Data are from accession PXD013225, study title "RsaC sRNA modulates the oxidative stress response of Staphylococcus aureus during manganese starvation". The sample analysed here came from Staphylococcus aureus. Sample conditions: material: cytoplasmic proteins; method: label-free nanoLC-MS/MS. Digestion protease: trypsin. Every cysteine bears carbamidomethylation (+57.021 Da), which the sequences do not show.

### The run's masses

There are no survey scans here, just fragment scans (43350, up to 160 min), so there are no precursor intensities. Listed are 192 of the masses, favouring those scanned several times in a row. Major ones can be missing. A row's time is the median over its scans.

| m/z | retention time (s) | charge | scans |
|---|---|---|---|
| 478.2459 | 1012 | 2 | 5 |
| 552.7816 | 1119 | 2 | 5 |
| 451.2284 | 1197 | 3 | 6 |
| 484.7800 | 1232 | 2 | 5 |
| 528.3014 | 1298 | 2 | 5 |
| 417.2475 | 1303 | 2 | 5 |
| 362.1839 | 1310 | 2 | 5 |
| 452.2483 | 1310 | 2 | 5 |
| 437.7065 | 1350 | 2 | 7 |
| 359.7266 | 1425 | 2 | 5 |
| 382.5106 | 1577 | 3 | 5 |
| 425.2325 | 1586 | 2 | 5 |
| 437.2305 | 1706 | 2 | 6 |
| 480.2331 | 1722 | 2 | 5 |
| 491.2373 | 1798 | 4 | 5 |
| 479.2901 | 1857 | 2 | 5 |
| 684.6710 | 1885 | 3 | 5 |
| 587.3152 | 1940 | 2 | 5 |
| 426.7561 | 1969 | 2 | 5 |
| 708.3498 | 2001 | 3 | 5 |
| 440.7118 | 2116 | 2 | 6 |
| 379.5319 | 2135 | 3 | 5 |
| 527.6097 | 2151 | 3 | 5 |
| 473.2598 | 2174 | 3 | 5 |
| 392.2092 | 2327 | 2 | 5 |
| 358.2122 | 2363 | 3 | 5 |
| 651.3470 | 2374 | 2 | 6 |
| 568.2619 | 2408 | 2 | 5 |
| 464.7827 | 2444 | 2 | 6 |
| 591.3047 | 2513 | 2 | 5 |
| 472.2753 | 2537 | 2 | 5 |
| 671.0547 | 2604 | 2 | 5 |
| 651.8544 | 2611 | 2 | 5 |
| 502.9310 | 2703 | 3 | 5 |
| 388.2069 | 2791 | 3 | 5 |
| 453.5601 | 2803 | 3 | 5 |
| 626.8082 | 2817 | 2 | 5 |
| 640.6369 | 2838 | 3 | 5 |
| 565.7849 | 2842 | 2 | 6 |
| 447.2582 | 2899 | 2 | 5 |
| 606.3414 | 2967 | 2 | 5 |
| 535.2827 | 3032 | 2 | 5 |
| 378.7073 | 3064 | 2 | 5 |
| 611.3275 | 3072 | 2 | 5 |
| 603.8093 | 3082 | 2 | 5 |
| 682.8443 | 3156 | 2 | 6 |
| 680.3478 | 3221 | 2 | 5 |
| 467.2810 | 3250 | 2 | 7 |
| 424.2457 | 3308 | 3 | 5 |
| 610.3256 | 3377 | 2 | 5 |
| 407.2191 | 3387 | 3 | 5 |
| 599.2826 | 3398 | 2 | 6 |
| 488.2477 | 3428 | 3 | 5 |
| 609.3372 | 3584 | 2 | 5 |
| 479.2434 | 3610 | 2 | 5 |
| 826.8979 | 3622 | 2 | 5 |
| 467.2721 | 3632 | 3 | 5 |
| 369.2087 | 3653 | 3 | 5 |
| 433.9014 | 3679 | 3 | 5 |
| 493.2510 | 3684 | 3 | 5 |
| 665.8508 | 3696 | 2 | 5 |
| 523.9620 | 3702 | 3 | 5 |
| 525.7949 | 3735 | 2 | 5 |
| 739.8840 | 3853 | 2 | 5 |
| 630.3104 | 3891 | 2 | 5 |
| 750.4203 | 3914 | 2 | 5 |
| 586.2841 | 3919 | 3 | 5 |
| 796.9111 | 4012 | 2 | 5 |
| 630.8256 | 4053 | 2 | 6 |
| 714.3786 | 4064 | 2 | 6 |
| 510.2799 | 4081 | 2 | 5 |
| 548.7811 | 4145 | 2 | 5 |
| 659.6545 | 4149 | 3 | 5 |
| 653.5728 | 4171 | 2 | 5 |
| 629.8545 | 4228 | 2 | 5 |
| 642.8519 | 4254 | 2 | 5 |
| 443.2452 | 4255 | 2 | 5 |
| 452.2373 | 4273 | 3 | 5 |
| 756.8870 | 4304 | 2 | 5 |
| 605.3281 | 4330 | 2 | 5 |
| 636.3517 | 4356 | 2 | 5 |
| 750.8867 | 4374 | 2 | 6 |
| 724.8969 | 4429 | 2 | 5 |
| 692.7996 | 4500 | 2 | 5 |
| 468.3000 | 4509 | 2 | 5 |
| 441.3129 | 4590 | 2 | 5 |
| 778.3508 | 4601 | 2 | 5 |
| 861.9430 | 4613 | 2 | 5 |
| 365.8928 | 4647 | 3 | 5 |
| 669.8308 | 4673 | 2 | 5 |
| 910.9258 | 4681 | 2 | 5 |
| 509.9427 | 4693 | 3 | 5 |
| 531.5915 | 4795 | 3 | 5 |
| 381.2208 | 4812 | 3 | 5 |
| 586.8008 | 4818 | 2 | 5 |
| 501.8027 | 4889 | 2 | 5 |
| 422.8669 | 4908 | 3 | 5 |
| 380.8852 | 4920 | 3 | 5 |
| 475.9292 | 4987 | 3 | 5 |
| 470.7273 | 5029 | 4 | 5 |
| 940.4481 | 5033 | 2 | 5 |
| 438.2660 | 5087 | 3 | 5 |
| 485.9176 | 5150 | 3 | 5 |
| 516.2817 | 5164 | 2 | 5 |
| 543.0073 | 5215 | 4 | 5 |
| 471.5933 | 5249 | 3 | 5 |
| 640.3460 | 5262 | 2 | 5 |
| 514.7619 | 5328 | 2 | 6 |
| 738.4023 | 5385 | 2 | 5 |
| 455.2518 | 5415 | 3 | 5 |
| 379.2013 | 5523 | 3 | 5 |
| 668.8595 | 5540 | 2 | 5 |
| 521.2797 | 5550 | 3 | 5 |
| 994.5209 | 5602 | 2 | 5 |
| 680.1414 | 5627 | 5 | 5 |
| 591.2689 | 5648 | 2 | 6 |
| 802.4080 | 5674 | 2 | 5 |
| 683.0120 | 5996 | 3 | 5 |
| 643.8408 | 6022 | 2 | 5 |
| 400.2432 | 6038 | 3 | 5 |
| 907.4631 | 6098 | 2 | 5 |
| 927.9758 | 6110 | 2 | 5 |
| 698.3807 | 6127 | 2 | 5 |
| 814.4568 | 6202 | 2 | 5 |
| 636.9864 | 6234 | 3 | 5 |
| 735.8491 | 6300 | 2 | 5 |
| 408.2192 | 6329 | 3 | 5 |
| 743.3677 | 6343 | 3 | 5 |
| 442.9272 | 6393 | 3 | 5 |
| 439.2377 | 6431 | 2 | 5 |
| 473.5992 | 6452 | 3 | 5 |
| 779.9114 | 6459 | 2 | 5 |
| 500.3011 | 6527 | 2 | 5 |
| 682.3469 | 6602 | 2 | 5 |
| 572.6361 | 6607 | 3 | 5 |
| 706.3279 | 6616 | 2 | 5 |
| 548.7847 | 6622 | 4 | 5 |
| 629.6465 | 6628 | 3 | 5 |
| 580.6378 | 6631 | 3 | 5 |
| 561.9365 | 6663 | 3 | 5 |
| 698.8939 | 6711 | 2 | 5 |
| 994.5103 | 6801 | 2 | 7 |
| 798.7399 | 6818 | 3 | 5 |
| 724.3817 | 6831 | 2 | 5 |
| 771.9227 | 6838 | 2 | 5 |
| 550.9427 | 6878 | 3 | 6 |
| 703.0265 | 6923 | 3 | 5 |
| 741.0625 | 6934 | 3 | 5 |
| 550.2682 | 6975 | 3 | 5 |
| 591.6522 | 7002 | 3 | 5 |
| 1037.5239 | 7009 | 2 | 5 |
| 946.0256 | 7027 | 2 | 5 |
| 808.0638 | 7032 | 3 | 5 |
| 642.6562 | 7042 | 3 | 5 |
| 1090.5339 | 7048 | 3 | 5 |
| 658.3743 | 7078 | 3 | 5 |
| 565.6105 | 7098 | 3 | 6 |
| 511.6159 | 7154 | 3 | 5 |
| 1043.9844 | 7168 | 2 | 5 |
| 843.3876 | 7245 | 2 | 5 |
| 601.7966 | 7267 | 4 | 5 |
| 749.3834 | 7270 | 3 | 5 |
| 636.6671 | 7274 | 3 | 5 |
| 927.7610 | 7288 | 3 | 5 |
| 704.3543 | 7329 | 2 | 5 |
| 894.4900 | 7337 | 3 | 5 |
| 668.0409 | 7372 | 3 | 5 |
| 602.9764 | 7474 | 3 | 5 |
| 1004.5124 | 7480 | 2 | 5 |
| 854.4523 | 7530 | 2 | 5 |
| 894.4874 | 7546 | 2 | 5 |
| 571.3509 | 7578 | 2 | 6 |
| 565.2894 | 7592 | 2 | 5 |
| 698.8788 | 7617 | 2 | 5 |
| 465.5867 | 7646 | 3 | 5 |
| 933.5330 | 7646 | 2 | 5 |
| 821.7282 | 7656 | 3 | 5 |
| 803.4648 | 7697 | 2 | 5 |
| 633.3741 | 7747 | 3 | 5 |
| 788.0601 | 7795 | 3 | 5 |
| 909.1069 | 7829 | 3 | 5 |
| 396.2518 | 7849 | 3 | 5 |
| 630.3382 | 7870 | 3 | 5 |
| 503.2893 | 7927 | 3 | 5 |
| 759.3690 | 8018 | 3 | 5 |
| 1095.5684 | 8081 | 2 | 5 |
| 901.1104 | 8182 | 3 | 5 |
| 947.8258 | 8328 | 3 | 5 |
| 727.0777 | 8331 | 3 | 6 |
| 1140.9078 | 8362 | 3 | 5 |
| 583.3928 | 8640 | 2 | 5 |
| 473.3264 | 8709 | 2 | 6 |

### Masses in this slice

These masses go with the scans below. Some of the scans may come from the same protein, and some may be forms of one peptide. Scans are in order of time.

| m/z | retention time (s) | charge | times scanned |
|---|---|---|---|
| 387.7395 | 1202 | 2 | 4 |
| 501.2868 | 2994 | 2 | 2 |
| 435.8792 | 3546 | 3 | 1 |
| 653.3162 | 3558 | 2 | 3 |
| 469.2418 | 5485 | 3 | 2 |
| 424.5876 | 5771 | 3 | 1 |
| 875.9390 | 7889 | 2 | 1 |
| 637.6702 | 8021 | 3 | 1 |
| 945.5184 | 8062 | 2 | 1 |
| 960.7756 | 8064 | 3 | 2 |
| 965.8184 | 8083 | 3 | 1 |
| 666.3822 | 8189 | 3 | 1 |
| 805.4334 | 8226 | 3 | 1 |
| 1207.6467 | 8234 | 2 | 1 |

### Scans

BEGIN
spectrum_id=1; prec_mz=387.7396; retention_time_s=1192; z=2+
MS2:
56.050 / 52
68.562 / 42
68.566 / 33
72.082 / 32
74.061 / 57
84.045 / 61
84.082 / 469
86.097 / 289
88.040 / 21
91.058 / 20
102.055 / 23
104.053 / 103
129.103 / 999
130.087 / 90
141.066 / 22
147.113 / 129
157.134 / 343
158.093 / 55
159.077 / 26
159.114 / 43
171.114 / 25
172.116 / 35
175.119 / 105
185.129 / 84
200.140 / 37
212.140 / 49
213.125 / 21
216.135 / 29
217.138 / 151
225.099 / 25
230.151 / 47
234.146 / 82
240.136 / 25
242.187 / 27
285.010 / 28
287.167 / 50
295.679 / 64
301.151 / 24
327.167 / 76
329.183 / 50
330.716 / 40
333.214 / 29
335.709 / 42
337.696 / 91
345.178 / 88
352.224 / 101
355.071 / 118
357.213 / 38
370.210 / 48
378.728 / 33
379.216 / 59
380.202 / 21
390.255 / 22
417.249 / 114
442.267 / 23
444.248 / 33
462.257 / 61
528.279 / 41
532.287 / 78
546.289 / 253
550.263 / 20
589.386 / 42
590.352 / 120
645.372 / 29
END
Interpretation: ALKEVSK (confidence 0.99)
Peak annotations:
72.082 → imm. V
84.045 → imm. E-18
84.082 → imm. K-17
86.097 → imm. L/I
102.055 → imm. E
129.103 → y1-18
130.087 → y1-17
147.113 → y1
157.134 → a2
185.129 → b2
213.125 → b4-17^2+
216.135 → y2-18
234.146 → y2
287.167 → y5-17^2+
295.679 → y5^2+
333.214 → y3
352.224 → y6^2+
357.213 → int KEV
442.267 → b4
444.248 → y4-18
462.257 → y4
590.352 → y5

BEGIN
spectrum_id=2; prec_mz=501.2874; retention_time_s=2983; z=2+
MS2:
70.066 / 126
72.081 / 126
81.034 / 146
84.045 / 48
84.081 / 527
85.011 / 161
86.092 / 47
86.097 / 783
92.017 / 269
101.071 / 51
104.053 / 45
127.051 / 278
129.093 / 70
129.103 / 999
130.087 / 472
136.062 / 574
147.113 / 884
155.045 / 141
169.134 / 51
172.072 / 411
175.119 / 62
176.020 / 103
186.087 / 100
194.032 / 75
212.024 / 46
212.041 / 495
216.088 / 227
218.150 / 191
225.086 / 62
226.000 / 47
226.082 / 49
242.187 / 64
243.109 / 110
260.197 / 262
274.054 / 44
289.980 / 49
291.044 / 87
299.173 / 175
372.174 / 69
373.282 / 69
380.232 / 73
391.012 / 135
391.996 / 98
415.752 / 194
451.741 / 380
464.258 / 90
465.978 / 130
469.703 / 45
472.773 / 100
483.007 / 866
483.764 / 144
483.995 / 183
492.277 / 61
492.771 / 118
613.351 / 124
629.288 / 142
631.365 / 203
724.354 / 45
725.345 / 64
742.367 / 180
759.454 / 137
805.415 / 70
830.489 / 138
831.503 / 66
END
Interpretation: GNAKEELLK (confidence 0.99)
Peak annotations:
84.045 → imm. E-18
84.081 → imm. K-17
86.097 → imm. L/I
129.103 → y1-18
130.087 → y1-17
147.113 → y1
155.045 → b2-17
172.072 → b2
226.082 → b3-17
242.187 → y2-18
243.109 → b3
260.197 → y2
372.174 → int EEL
373.282 → y3
380.232 → y6^2+
415.752 → y7^2+
464.258 → y8-17^2+
472.773 → y8^2+
492.277 → prec-18^2+
492.771 → prec-17^2+
613.351 → y5-18
629.288 → b6
631.365 → y5
724.354 → b7-18
725.345 → b7-17
742.367 → b7
759.454 → y6
830.489 → y7

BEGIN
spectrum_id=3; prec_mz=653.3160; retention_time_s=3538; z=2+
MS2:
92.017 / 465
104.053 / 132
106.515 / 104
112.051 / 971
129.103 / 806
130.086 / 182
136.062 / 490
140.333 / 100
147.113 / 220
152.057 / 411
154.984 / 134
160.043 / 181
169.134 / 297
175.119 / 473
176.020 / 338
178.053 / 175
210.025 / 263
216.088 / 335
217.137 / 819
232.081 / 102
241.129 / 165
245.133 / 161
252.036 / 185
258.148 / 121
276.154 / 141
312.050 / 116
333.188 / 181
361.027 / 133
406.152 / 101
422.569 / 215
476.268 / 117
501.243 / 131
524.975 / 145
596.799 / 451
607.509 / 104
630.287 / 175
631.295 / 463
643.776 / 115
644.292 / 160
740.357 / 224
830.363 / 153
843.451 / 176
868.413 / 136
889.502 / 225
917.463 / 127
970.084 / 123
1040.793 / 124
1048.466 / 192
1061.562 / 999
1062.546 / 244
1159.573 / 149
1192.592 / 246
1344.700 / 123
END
Interpretation: TRNEEAEVMAR (confidence 0.90)
Peak annotations:
104.053 → imm. M
175.119 → y1
241.129 → b2-17
476.268 → y4
501.243 → b4
630.287 → b5
830.363 → b7
1048.466 → y9

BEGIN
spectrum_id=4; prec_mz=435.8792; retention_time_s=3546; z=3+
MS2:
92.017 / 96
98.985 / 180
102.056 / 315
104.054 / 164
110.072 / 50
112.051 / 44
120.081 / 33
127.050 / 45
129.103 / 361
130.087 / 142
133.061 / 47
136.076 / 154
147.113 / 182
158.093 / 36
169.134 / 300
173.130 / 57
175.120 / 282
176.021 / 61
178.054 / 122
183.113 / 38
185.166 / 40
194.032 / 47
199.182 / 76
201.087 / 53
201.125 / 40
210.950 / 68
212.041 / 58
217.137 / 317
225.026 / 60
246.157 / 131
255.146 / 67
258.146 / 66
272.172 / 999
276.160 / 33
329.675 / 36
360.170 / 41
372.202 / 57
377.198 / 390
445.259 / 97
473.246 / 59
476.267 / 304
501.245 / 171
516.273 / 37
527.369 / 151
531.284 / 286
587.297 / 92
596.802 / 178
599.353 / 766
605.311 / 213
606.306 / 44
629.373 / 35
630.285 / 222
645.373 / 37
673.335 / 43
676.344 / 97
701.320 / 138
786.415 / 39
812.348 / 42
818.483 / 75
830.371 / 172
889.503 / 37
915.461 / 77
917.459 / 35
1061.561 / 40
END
Same neutral mass as scan 3, at another charge and at about the same time. Shared peaks include scan 3's b4, b5, b7, y1 and y4.
Interpretation: TRNEEAEVMAR (confidence 0.99)
Peak annotations:
102.056 → imm. E
104.054 → imm. M
158.093 → y1-17
175.120 → y1
246.157 → y2
329.675 → y6-18^2+
360.170 → y3-17
372.202 → b3
377.198 → y3
473.246 → a4
476.267 → y4
501.245 → b4
587.297 → y5-18
605.311 → y5
630.285 → b5
676.344 → y6
701.320 → b6
812.348 → b7-18
830.371 → b7

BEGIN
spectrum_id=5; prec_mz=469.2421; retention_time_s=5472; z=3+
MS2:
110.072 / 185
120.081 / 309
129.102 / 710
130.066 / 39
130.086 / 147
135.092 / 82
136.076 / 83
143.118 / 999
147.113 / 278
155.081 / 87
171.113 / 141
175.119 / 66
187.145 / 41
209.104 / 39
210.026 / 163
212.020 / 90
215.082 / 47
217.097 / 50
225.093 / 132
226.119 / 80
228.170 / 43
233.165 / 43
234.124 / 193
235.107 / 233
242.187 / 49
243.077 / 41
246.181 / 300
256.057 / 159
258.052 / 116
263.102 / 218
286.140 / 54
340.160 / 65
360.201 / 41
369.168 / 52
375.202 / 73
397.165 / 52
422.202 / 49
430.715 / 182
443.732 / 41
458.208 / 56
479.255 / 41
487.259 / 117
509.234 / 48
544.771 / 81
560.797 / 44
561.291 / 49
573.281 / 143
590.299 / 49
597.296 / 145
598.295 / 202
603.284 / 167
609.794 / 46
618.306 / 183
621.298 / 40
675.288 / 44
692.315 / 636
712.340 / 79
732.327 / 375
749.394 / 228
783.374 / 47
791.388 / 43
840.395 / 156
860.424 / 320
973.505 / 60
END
Interpretation: GIDFLKENENAR (confidence 0.99)
Peak annotations:
120.081 → imm. F
143.118 → a2
171.113 → b2
175.119 → y1
286.140 → b3
360.201 → y3
422.202 → y7-17^2+
430.715 → y7^2+
487.259 → y8^2+
560.797 → y9^2+
603.284 → y5
609.794 → y10-17^2+
618.306 → y10^2+
732.327 → y6
860.424 → y7
973.505 → y8

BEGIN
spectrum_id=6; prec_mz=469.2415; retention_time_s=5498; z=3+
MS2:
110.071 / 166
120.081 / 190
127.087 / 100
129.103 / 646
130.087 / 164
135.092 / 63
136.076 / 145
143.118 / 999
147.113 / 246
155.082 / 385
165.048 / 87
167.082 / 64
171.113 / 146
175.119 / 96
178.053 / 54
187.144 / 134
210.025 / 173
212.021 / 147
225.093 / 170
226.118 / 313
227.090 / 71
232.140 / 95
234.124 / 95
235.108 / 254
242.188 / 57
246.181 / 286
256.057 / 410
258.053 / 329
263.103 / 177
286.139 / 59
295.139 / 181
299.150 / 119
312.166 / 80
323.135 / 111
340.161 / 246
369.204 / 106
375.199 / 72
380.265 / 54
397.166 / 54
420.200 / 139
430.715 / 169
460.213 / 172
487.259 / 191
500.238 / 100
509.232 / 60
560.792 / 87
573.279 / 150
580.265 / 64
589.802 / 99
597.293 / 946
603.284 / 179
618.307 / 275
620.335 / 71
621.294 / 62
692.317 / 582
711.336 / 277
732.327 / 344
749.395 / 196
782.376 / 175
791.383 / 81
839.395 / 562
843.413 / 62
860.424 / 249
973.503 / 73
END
The same precursor as scan 5 and at about the same time. Shared peaks include that scan's y5, y6, y7, y7^2+, y8, y8^2+, y9^2+ and y10^2+.
Interpretation: GIDFLKENENAR (confidence 0.99)
Peak annotations:
120.081 → imm. F
143.118 → a2
171.113 → b2
175.119 → y1
286.139 → b3
430.715 → y7^2+
487.259 → y8^2+
560.792 → y9^2+
603.284 → y5
618.307 → y10^2+
732.327 → y6
860.424 → y7
973.503 → y8

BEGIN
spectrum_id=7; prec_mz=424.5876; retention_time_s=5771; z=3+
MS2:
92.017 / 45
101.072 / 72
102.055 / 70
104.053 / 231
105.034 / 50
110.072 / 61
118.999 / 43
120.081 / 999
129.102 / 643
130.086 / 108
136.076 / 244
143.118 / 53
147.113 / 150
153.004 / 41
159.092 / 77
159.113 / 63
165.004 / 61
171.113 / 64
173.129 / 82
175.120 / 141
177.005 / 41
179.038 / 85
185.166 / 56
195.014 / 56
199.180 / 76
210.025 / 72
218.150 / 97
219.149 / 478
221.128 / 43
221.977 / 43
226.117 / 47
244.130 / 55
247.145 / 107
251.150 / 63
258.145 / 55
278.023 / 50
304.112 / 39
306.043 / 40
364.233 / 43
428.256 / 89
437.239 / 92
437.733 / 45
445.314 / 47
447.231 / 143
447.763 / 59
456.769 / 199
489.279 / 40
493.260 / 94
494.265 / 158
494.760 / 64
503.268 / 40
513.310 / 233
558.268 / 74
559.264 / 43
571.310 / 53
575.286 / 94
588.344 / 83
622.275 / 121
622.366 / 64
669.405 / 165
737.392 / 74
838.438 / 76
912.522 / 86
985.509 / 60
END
Interpretation: FVLGSVSHKVAK (confidence 0.99)
Peak annotations:
110.072 → imm. H
120.081 → imm. F
129.102 → y1-18
130.086 → y1-17
143.118 → int LG-28
147.113 → y1
159.113 → y3^2+
171.113 → int LG
218.150 → y2
219.149 → a2
226.117 → int GSV-18
244.130 → int GSV
247.145 → b2
258.145 → int LGS
428.256 → y8^2+
445.314 → y4
447.763 → y9-18^2+
456.769 → y9^2+
513.310 → y10^2+
669.405 → y6
912.522 → y9

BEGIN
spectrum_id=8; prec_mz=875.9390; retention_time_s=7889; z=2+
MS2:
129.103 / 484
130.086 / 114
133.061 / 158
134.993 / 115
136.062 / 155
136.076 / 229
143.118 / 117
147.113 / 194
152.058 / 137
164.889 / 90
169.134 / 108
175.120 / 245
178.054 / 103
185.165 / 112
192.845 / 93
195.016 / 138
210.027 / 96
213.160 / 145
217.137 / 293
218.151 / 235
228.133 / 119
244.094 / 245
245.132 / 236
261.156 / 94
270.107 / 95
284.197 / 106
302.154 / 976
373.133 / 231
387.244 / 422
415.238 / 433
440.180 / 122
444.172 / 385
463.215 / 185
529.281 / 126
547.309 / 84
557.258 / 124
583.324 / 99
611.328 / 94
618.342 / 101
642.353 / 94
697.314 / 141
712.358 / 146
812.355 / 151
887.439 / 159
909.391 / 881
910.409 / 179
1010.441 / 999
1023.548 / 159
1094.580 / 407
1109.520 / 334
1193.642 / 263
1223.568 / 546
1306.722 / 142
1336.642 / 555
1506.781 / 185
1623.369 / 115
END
Interpretation: IMGILNVTPDSFSDGGK (confidence 0.99)
Peak annotations:
129.103 → y1-18
130.086 → y1-17
147.113 → y1
217.137 → a2
228.133 → int LN
245.132 → b2
261.156 → y3
284.197 → int GIL
302.154 → b3
387.244 → a4
415.238 → b4
463.215 → y5
697.314 → y7
909.391 → y9
1010.441 → y10
1109.520 → y11
1223.568 → y12
1336.642 → y13

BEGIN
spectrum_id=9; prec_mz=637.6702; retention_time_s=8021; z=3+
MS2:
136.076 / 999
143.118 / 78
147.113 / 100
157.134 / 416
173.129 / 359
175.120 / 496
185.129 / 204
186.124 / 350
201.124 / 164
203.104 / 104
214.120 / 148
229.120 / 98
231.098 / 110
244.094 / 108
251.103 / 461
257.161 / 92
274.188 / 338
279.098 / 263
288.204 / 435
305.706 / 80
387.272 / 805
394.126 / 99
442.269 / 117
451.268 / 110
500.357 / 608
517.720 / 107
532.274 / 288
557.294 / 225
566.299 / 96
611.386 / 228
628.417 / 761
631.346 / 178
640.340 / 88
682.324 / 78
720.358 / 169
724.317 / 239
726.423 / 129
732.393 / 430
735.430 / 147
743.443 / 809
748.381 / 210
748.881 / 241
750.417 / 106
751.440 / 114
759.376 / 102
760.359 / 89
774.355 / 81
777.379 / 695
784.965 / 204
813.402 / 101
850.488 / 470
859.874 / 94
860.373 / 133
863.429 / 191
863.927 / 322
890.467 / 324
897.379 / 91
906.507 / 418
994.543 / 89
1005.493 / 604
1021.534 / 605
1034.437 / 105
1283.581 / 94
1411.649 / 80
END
Interpretation: KALEDYGIDYDQIIVR (confidence 0.99)
Peak annotations:
136.076 → imm. Y
157.134 → int AL-28
175.120 → y1
185.129 → int AL
201.124 → int ID-28
229.120 → int ID
244.094 → int DQ
251.103 → int DY-28
257.161 → y2-17
274.188 → y2
279.098 → int DY
387.272 → y3
394.126 → int DYD
442.269 → b4
500.357 → y4
557.294 → b5
611.386 → y5-17
628.417 → y5
720.358 → b6
726.423 → y6-17
743.443 → y6
759.376 → b7-18
760.359 → b7-17
777.379 → b7
890.467 → b8
906.507 → y7
1005.493 → b9
1021.534 → y8
1283.581 → b11
1411.649 → b12

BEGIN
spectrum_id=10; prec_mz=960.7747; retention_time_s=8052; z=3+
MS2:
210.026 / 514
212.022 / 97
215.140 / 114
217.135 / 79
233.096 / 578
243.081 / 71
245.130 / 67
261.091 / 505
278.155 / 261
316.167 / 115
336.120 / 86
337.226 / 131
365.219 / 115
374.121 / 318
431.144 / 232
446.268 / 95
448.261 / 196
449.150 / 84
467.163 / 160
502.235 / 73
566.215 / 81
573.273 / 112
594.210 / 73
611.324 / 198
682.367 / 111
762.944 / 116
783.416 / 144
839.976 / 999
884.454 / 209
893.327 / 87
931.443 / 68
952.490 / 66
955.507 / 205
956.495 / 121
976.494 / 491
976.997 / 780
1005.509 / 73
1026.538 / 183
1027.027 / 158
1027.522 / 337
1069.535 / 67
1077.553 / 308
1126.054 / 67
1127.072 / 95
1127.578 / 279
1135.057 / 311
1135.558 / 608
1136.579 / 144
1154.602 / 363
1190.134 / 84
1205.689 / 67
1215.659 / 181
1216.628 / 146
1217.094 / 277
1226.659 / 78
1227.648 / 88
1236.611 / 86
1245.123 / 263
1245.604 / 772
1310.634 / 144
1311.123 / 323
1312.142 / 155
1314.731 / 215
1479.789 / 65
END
Interpretation: EMMGYDTTPVERDEVTAATTAYGIMK (confidence 0.99)
Peak annotations:
233.096 → a2
243.081 → b2-18
261.091 → b2
278.155 → y2
336.120 → int GYD
374.121 → b3-18
431.144 → b4-18
448.261 → y4
449.150 → b4
467.163 → int MGYD
594.210 → b5-18
611.324 → y5
682.367 → y6
783.416 → y7
884.454 → y8
955.507 → y9
976.494 → y18^2+
976.997 → y18^2+ isotope
1026.538 → y10
1027.027 → y19^2+
1027.522 → y19^2+ isotope
1077.553 → y20^2+
1126.054 → y21-18^2+
1127.578 → y11
1135.057 → y21^2+
1135.558 → y21^2+ isotope
1226.659 → y12
1236.611 → y23-17^2+
1245.123 → y23^2+
1310.634 → y24^2+

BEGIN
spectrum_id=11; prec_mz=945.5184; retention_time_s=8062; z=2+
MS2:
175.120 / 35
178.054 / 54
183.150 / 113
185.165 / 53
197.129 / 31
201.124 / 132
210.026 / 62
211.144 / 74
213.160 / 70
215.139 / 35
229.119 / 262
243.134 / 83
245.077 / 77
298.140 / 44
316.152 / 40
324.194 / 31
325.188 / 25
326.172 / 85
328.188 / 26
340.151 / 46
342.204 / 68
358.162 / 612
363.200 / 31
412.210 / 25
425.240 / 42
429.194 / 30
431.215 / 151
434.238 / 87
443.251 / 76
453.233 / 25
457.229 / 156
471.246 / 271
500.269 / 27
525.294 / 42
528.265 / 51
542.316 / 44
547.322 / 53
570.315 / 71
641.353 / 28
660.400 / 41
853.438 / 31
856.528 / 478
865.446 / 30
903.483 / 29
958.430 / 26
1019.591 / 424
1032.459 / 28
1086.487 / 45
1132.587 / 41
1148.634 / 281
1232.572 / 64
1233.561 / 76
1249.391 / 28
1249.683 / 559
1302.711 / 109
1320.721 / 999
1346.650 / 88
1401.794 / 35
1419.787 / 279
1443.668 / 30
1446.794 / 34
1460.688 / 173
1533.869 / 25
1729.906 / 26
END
Interpretation: LDELVATEYPVLLATSR (confidence 0.99)
Peak annotations:
175.120 → y1
185.165 → int LV-28
197.129 → int PV
201.124 → a2
213.160 → int LV
215.139 → int EL-28
229.119 → b2
243.134 → int EL
245.077 → int DE
324.194 → int ELV-18
340.151 → b3-18
342.204 → int ELV
358.162 → b3
363.200 → y3
434.238 → y4
443.251 → a4
453.233 → b4-18
457.229 → int DELV
471.246 → b4
542.316 → a5
547.322 → y5
570.315 → b5
641.353 → b6
660.400 → y6
853.438 → b8-18
856.528 → y8
1019.591 → y9
1148.634 → y10
1249.683 → y11
1302.711 → y12-18
1320.721 → y12
1419.787 → y13
Looks chimeric with: DISIDNYHQFLNPIDS [z=2] - b3 316.152, y4 431.215, b8 958.430, b9 1086.487, b10 1233.561, b11 1346.650, b12 1460.688

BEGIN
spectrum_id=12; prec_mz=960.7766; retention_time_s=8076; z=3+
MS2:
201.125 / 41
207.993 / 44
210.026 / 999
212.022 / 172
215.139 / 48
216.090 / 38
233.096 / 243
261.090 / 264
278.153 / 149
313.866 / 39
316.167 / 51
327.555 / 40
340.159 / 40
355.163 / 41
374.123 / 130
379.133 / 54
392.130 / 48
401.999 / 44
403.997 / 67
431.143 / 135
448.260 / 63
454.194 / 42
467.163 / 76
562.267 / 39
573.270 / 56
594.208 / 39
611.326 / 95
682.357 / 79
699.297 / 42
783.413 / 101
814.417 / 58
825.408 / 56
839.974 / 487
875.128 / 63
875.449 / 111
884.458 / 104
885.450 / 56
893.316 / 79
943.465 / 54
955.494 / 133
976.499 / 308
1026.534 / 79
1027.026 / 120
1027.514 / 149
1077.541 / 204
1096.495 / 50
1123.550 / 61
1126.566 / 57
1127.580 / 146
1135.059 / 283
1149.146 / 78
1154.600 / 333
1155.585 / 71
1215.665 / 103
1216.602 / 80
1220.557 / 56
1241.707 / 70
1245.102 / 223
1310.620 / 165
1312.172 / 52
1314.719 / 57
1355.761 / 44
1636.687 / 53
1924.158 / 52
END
The same precursor as scan 10 and at about the same time. Recurring here: that scan's y10, y11, y18^2+, y19^2+, y20^2+, y21^2+, y23^2+ and y24^2+.
Interpretation: EMMGYDTTPVERDEVTAATTAYGIMK (confidence 0.99)
Peak annotations:
201.125 → int VT
233.096 → a2
261.090 → b2
278.153 → y2
374.123 → b3-18
392.130 → b3
431.143 → b4-18
448.260 → y4
467.163 → int MGYD
594.208 → b5-18
611.326 → y5
682.357 → y6
783.413 → y7
884.458 → y8
955.494 → y9
976.499 → y18^2+
1026.534 → y10
1027.026 → y19^2+
1077.541 → y20^2+
1127.580 → y11
1135.059 → y21^2+
1216.602 → y22^2+
1245.102 → y23^2+
1310.620 → y24^2+
1636.687 → b14-18

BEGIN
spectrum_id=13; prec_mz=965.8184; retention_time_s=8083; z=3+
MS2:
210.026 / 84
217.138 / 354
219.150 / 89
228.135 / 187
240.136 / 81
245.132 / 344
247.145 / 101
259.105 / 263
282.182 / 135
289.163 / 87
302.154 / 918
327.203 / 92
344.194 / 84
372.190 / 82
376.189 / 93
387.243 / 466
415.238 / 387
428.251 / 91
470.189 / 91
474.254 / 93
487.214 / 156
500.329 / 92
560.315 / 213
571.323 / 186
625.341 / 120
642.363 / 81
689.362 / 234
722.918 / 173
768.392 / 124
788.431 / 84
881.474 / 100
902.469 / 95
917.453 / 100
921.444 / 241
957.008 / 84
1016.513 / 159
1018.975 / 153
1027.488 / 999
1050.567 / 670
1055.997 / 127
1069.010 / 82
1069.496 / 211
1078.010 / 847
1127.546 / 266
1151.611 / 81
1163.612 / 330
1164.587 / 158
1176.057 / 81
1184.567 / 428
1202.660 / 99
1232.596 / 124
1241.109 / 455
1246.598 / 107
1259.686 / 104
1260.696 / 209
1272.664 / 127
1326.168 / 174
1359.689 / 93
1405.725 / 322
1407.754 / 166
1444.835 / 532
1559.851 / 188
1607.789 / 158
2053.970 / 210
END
Against scan 8, the neutral mass is about 1144.57 Da heavier. Recurring here: scan 8's b2, b3 and b4. Moved by the same mass: that scan's y3 to 1405.725 (y13 here), y5 to 1607.789 (y15 here), y9 to 2053.970 (y19 here).
Interpretation: IMGILNVTPDSFSDGGKFNNVESAINR (confidence 0.99)
Peak annotations:
217.138 → a2
228.135 → int LN
245.132 → b2
289.163 → y2
302.154 → b3
327.203 → int LNV
387.243 → a4
415.238 → b4
428.251 → int LNVT
560.315 → y5
625.341 → b6-17
642.363 → b6
689.362 → y6
788.431 → y7
902.469 → y8
921.444 → y17^2+
1016.513 → y9
1018.975 → y19-17^2+
1027.488 → y19^2+
1069.010 → y20-18^2+
1069.496 → y20-17^2+
1078.010 → y20^2+
1127.546 → y21^2+
1176.057 → y22-17^2+
1184.567 → y22^2+
1232.596 → y23-17^2+
1241.109 → y23^2+
1326.168 → y25^2+
1405.725 → y13
1607.789 → y15
2053.970 → y19

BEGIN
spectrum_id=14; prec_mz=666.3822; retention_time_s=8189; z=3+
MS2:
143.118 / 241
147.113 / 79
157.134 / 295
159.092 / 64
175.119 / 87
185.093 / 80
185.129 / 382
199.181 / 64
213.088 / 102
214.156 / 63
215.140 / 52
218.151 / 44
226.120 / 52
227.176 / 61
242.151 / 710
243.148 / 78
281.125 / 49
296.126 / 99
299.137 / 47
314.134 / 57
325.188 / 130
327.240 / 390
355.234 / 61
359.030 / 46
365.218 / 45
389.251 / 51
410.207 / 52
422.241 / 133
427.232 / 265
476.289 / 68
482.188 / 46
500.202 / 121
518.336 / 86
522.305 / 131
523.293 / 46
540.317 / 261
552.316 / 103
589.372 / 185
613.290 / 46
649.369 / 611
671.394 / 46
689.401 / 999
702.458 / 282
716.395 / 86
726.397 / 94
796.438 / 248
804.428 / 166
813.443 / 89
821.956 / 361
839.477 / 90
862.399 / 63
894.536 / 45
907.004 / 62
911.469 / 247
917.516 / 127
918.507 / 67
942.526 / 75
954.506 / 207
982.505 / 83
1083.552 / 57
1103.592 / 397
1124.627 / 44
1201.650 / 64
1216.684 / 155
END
Interpretation: IAGIPSNKIWLDPGIGFAK (confidence 0.99)
Peak annotations:
147.113 → y1
157.134 → a2
159.092 → imm. W
185.093 → int PS
185.129 → b2
213.088 → int DP
214.156 → a3
218.151 → y2
242.151 → b3
243.148 → int NK
281.125 → int PSN-18
299.137 → int PSN
325.188 → int PGIG
327.240 → a4
355.234 → b4
365.218 → y3
422.241 → y4
427.232 → int PSNK
540.317 → int PSNKI
689.401 → y7
726.397 → int PSNKIW
804.428 → y8
813.443 → y15-17^2+
821.956 → y15^2+
894.536 → b9
907.004 → y17^2+
917.516 → y9
942.526 → y18^2+
1103.592 → y10
1216.684 → y11
Looks chimeric with: ALKYIIPDTADFPYTIR [z=3] - y1 175.119, y3 389.251, b4 476.289, y4 552.316, b5 589.372, y5 649.369, b6 702.458, y6 796.438, y7 911.469, y8 982.505, y9 1083.552, b11 1201.650

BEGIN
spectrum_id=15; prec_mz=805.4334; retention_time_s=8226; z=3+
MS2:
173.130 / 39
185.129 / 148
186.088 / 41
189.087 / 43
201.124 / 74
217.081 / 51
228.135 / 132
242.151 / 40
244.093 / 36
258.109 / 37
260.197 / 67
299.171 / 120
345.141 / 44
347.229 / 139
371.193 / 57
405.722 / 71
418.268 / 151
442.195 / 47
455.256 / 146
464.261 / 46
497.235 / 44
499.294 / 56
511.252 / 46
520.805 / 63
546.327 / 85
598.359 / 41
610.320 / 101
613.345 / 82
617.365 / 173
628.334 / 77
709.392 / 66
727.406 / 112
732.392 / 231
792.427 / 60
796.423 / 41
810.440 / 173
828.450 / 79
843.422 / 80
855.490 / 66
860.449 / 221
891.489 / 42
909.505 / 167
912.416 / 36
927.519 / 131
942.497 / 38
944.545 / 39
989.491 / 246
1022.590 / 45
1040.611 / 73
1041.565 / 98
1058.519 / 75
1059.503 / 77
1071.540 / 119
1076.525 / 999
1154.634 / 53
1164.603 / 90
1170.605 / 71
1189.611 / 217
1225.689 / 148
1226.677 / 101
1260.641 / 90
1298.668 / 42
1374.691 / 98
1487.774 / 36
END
Interpretation: LAGEGTVVTVLNAISEQDAQASIK (confidence 0.99)
Peak annotations:
185.129 → b2
186.088 → int NA
189.087 → int SE-28
201.124 → y4-17^2+
217.081 → int SE
228.135 → int LN
242.151 → b3
244.093 → int QD
258.109 → int EQ
260.197 → y2
299.171 → int LNA
345.141 → int SEQ
347.229 → y3
371.193 → b4
418.268 → y4
511.252 → b6-18
546.327 → y5
610.320 → b7-18
617.365 → y6
628.334 → b7
709.392 → b8-18
727.406 → b8
732.392 → y7
810.440 → b9-18
828.450 → b9
843.422 → y8-17
860.449 → y8
909.505 → b10-18
927.519 → b10
989.491 → y9
1022.590 → b11-18
1040.611 → b11
1058.519 → y10-18
1059.503 → y10-17
1076.525 → y10
1154.634 → b12
1189.611 → y11
1225.689 → b13
1260.641 → y12
1374.691 → y13
1487.774 → y14
Looks chimeric with: SPEQVESFLAETFK [z=2] - b4 442.195, y8 942.497, y9 1071.540, y10 1170.605, y11 1298.668

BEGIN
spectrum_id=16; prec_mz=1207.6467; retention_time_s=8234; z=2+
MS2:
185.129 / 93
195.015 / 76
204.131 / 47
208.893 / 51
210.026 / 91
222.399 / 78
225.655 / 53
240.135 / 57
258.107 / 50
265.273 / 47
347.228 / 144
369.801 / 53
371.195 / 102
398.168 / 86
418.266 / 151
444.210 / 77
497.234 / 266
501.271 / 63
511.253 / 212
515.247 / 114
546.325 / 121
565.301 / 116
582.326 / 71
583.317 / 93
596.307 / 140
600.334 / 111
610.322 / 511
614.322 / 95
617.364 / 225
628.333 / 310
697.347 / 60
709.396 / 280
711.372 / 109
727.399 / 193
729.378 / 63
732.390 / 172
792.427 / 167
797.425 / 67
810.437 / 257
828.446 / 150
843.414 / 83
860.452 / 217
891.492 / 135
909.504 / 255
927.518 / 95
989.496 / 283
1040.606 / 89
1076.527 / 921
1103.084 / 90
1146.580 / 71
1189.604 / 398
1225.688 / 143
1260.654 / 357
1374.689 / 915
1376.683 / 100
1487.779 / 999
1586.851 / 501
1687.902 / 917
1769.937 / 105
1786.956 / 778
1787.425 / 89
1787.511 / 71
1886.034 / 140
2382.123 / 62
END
The same neutral mass as scan 15, at another charge and at about the same time. Recurring here: scan 15's y7, y8, y9, y10, y11, y12, y13 and y14.
Interpretation: LAGEGTVVTVLNAISEQDAQASIK (confidence 0.99)
Peak annotations:
185.129 → b2
258.107 → int EQ
347.228 → y3
371.195 → b4
418.266 → y4
511.253 → b6-18
546.325 → y5
600.334 → y6-17
610.322 → b7-18
617.364 → y6
628.333 → b7
709.396 → b8-18
727.399 → b8
732.390 → y7
810.437 → b9-18
828.446 → b9
843.414 → y8-17
860.452 → y8
909.504 → b10-18
927.518 → b10
989.496 → y9
1040.606 → b11
1076.527 → y10
1189.604 → y11
1225.688 → b13
1260.654 → y12
1374.689 → y13
1487.779 → y14
1586.851 → y15
1687.902 → y16
1769.937 → y17-17
1786.956 → y17
1886.034 → y18

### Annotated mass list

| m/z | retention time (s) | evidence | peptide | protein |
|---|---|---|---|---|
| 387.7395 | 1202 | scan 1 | ALKEVSK | Universal stress protein (A0AAX2YZX1) |
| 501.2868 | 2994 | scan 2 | GNAKEELLK | Universal stress protein (A0AAX2YZX1) |
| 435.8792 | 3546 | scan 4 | TRNEEAEVMAR | folP |
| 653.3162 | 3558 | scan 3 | TRNEEAEVMAR | folP |
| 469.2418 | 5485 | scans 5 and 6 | GIDFLKENENAR | folP |
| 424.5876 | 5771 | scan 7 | FVLGSVSHKVAK | Universal stress protein (A0AAX2YZX1) |
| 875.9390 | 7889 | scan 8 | IMGILNVTPDSFSDGGK | folP |
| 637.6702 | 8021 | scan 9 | KALEDYGIDYDQIIVR | Universal stress protein (A0AAX2YZX1) |
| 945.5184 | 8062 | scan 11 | LDELVATEYPVLLATSR | folP |
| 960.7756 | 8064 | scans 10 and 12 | EMMGYDTTPVERDEVTAATTAYGIMK | folP |
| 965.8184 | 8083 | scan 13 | IMGILNVTPDSFSDGGKFNNVESAINR | a variant or close relative of folP |
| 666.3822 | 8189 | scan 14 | IAGIPSNKIWLDPGIGFAK | folP |
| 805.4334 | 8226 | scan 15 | LAGEGTVVTVLNAISEQDAQASIK | Universal stress protein (A0AAX2YZX1) |
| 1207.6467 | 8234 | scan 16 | LAGEGTVVTVLNAISEQDAQASIK | Universal stress protein (A0AAX2YZX1) |

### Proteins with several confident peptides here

- Scans 1, 2, 7, 9, 15 and 16: 5 peptides of Universal stress protein (DQU50_05110, A0AAX2YZX1). These scans cover residues 18-48, 69-93 and 116-127 of its 137 residues.
- Scans 3, 4, 5, 6, 8, 10, 11, 12, 13 and 14: 7 peptides of Dihydropteroate synthase (folP, O05701) or of its close relatives.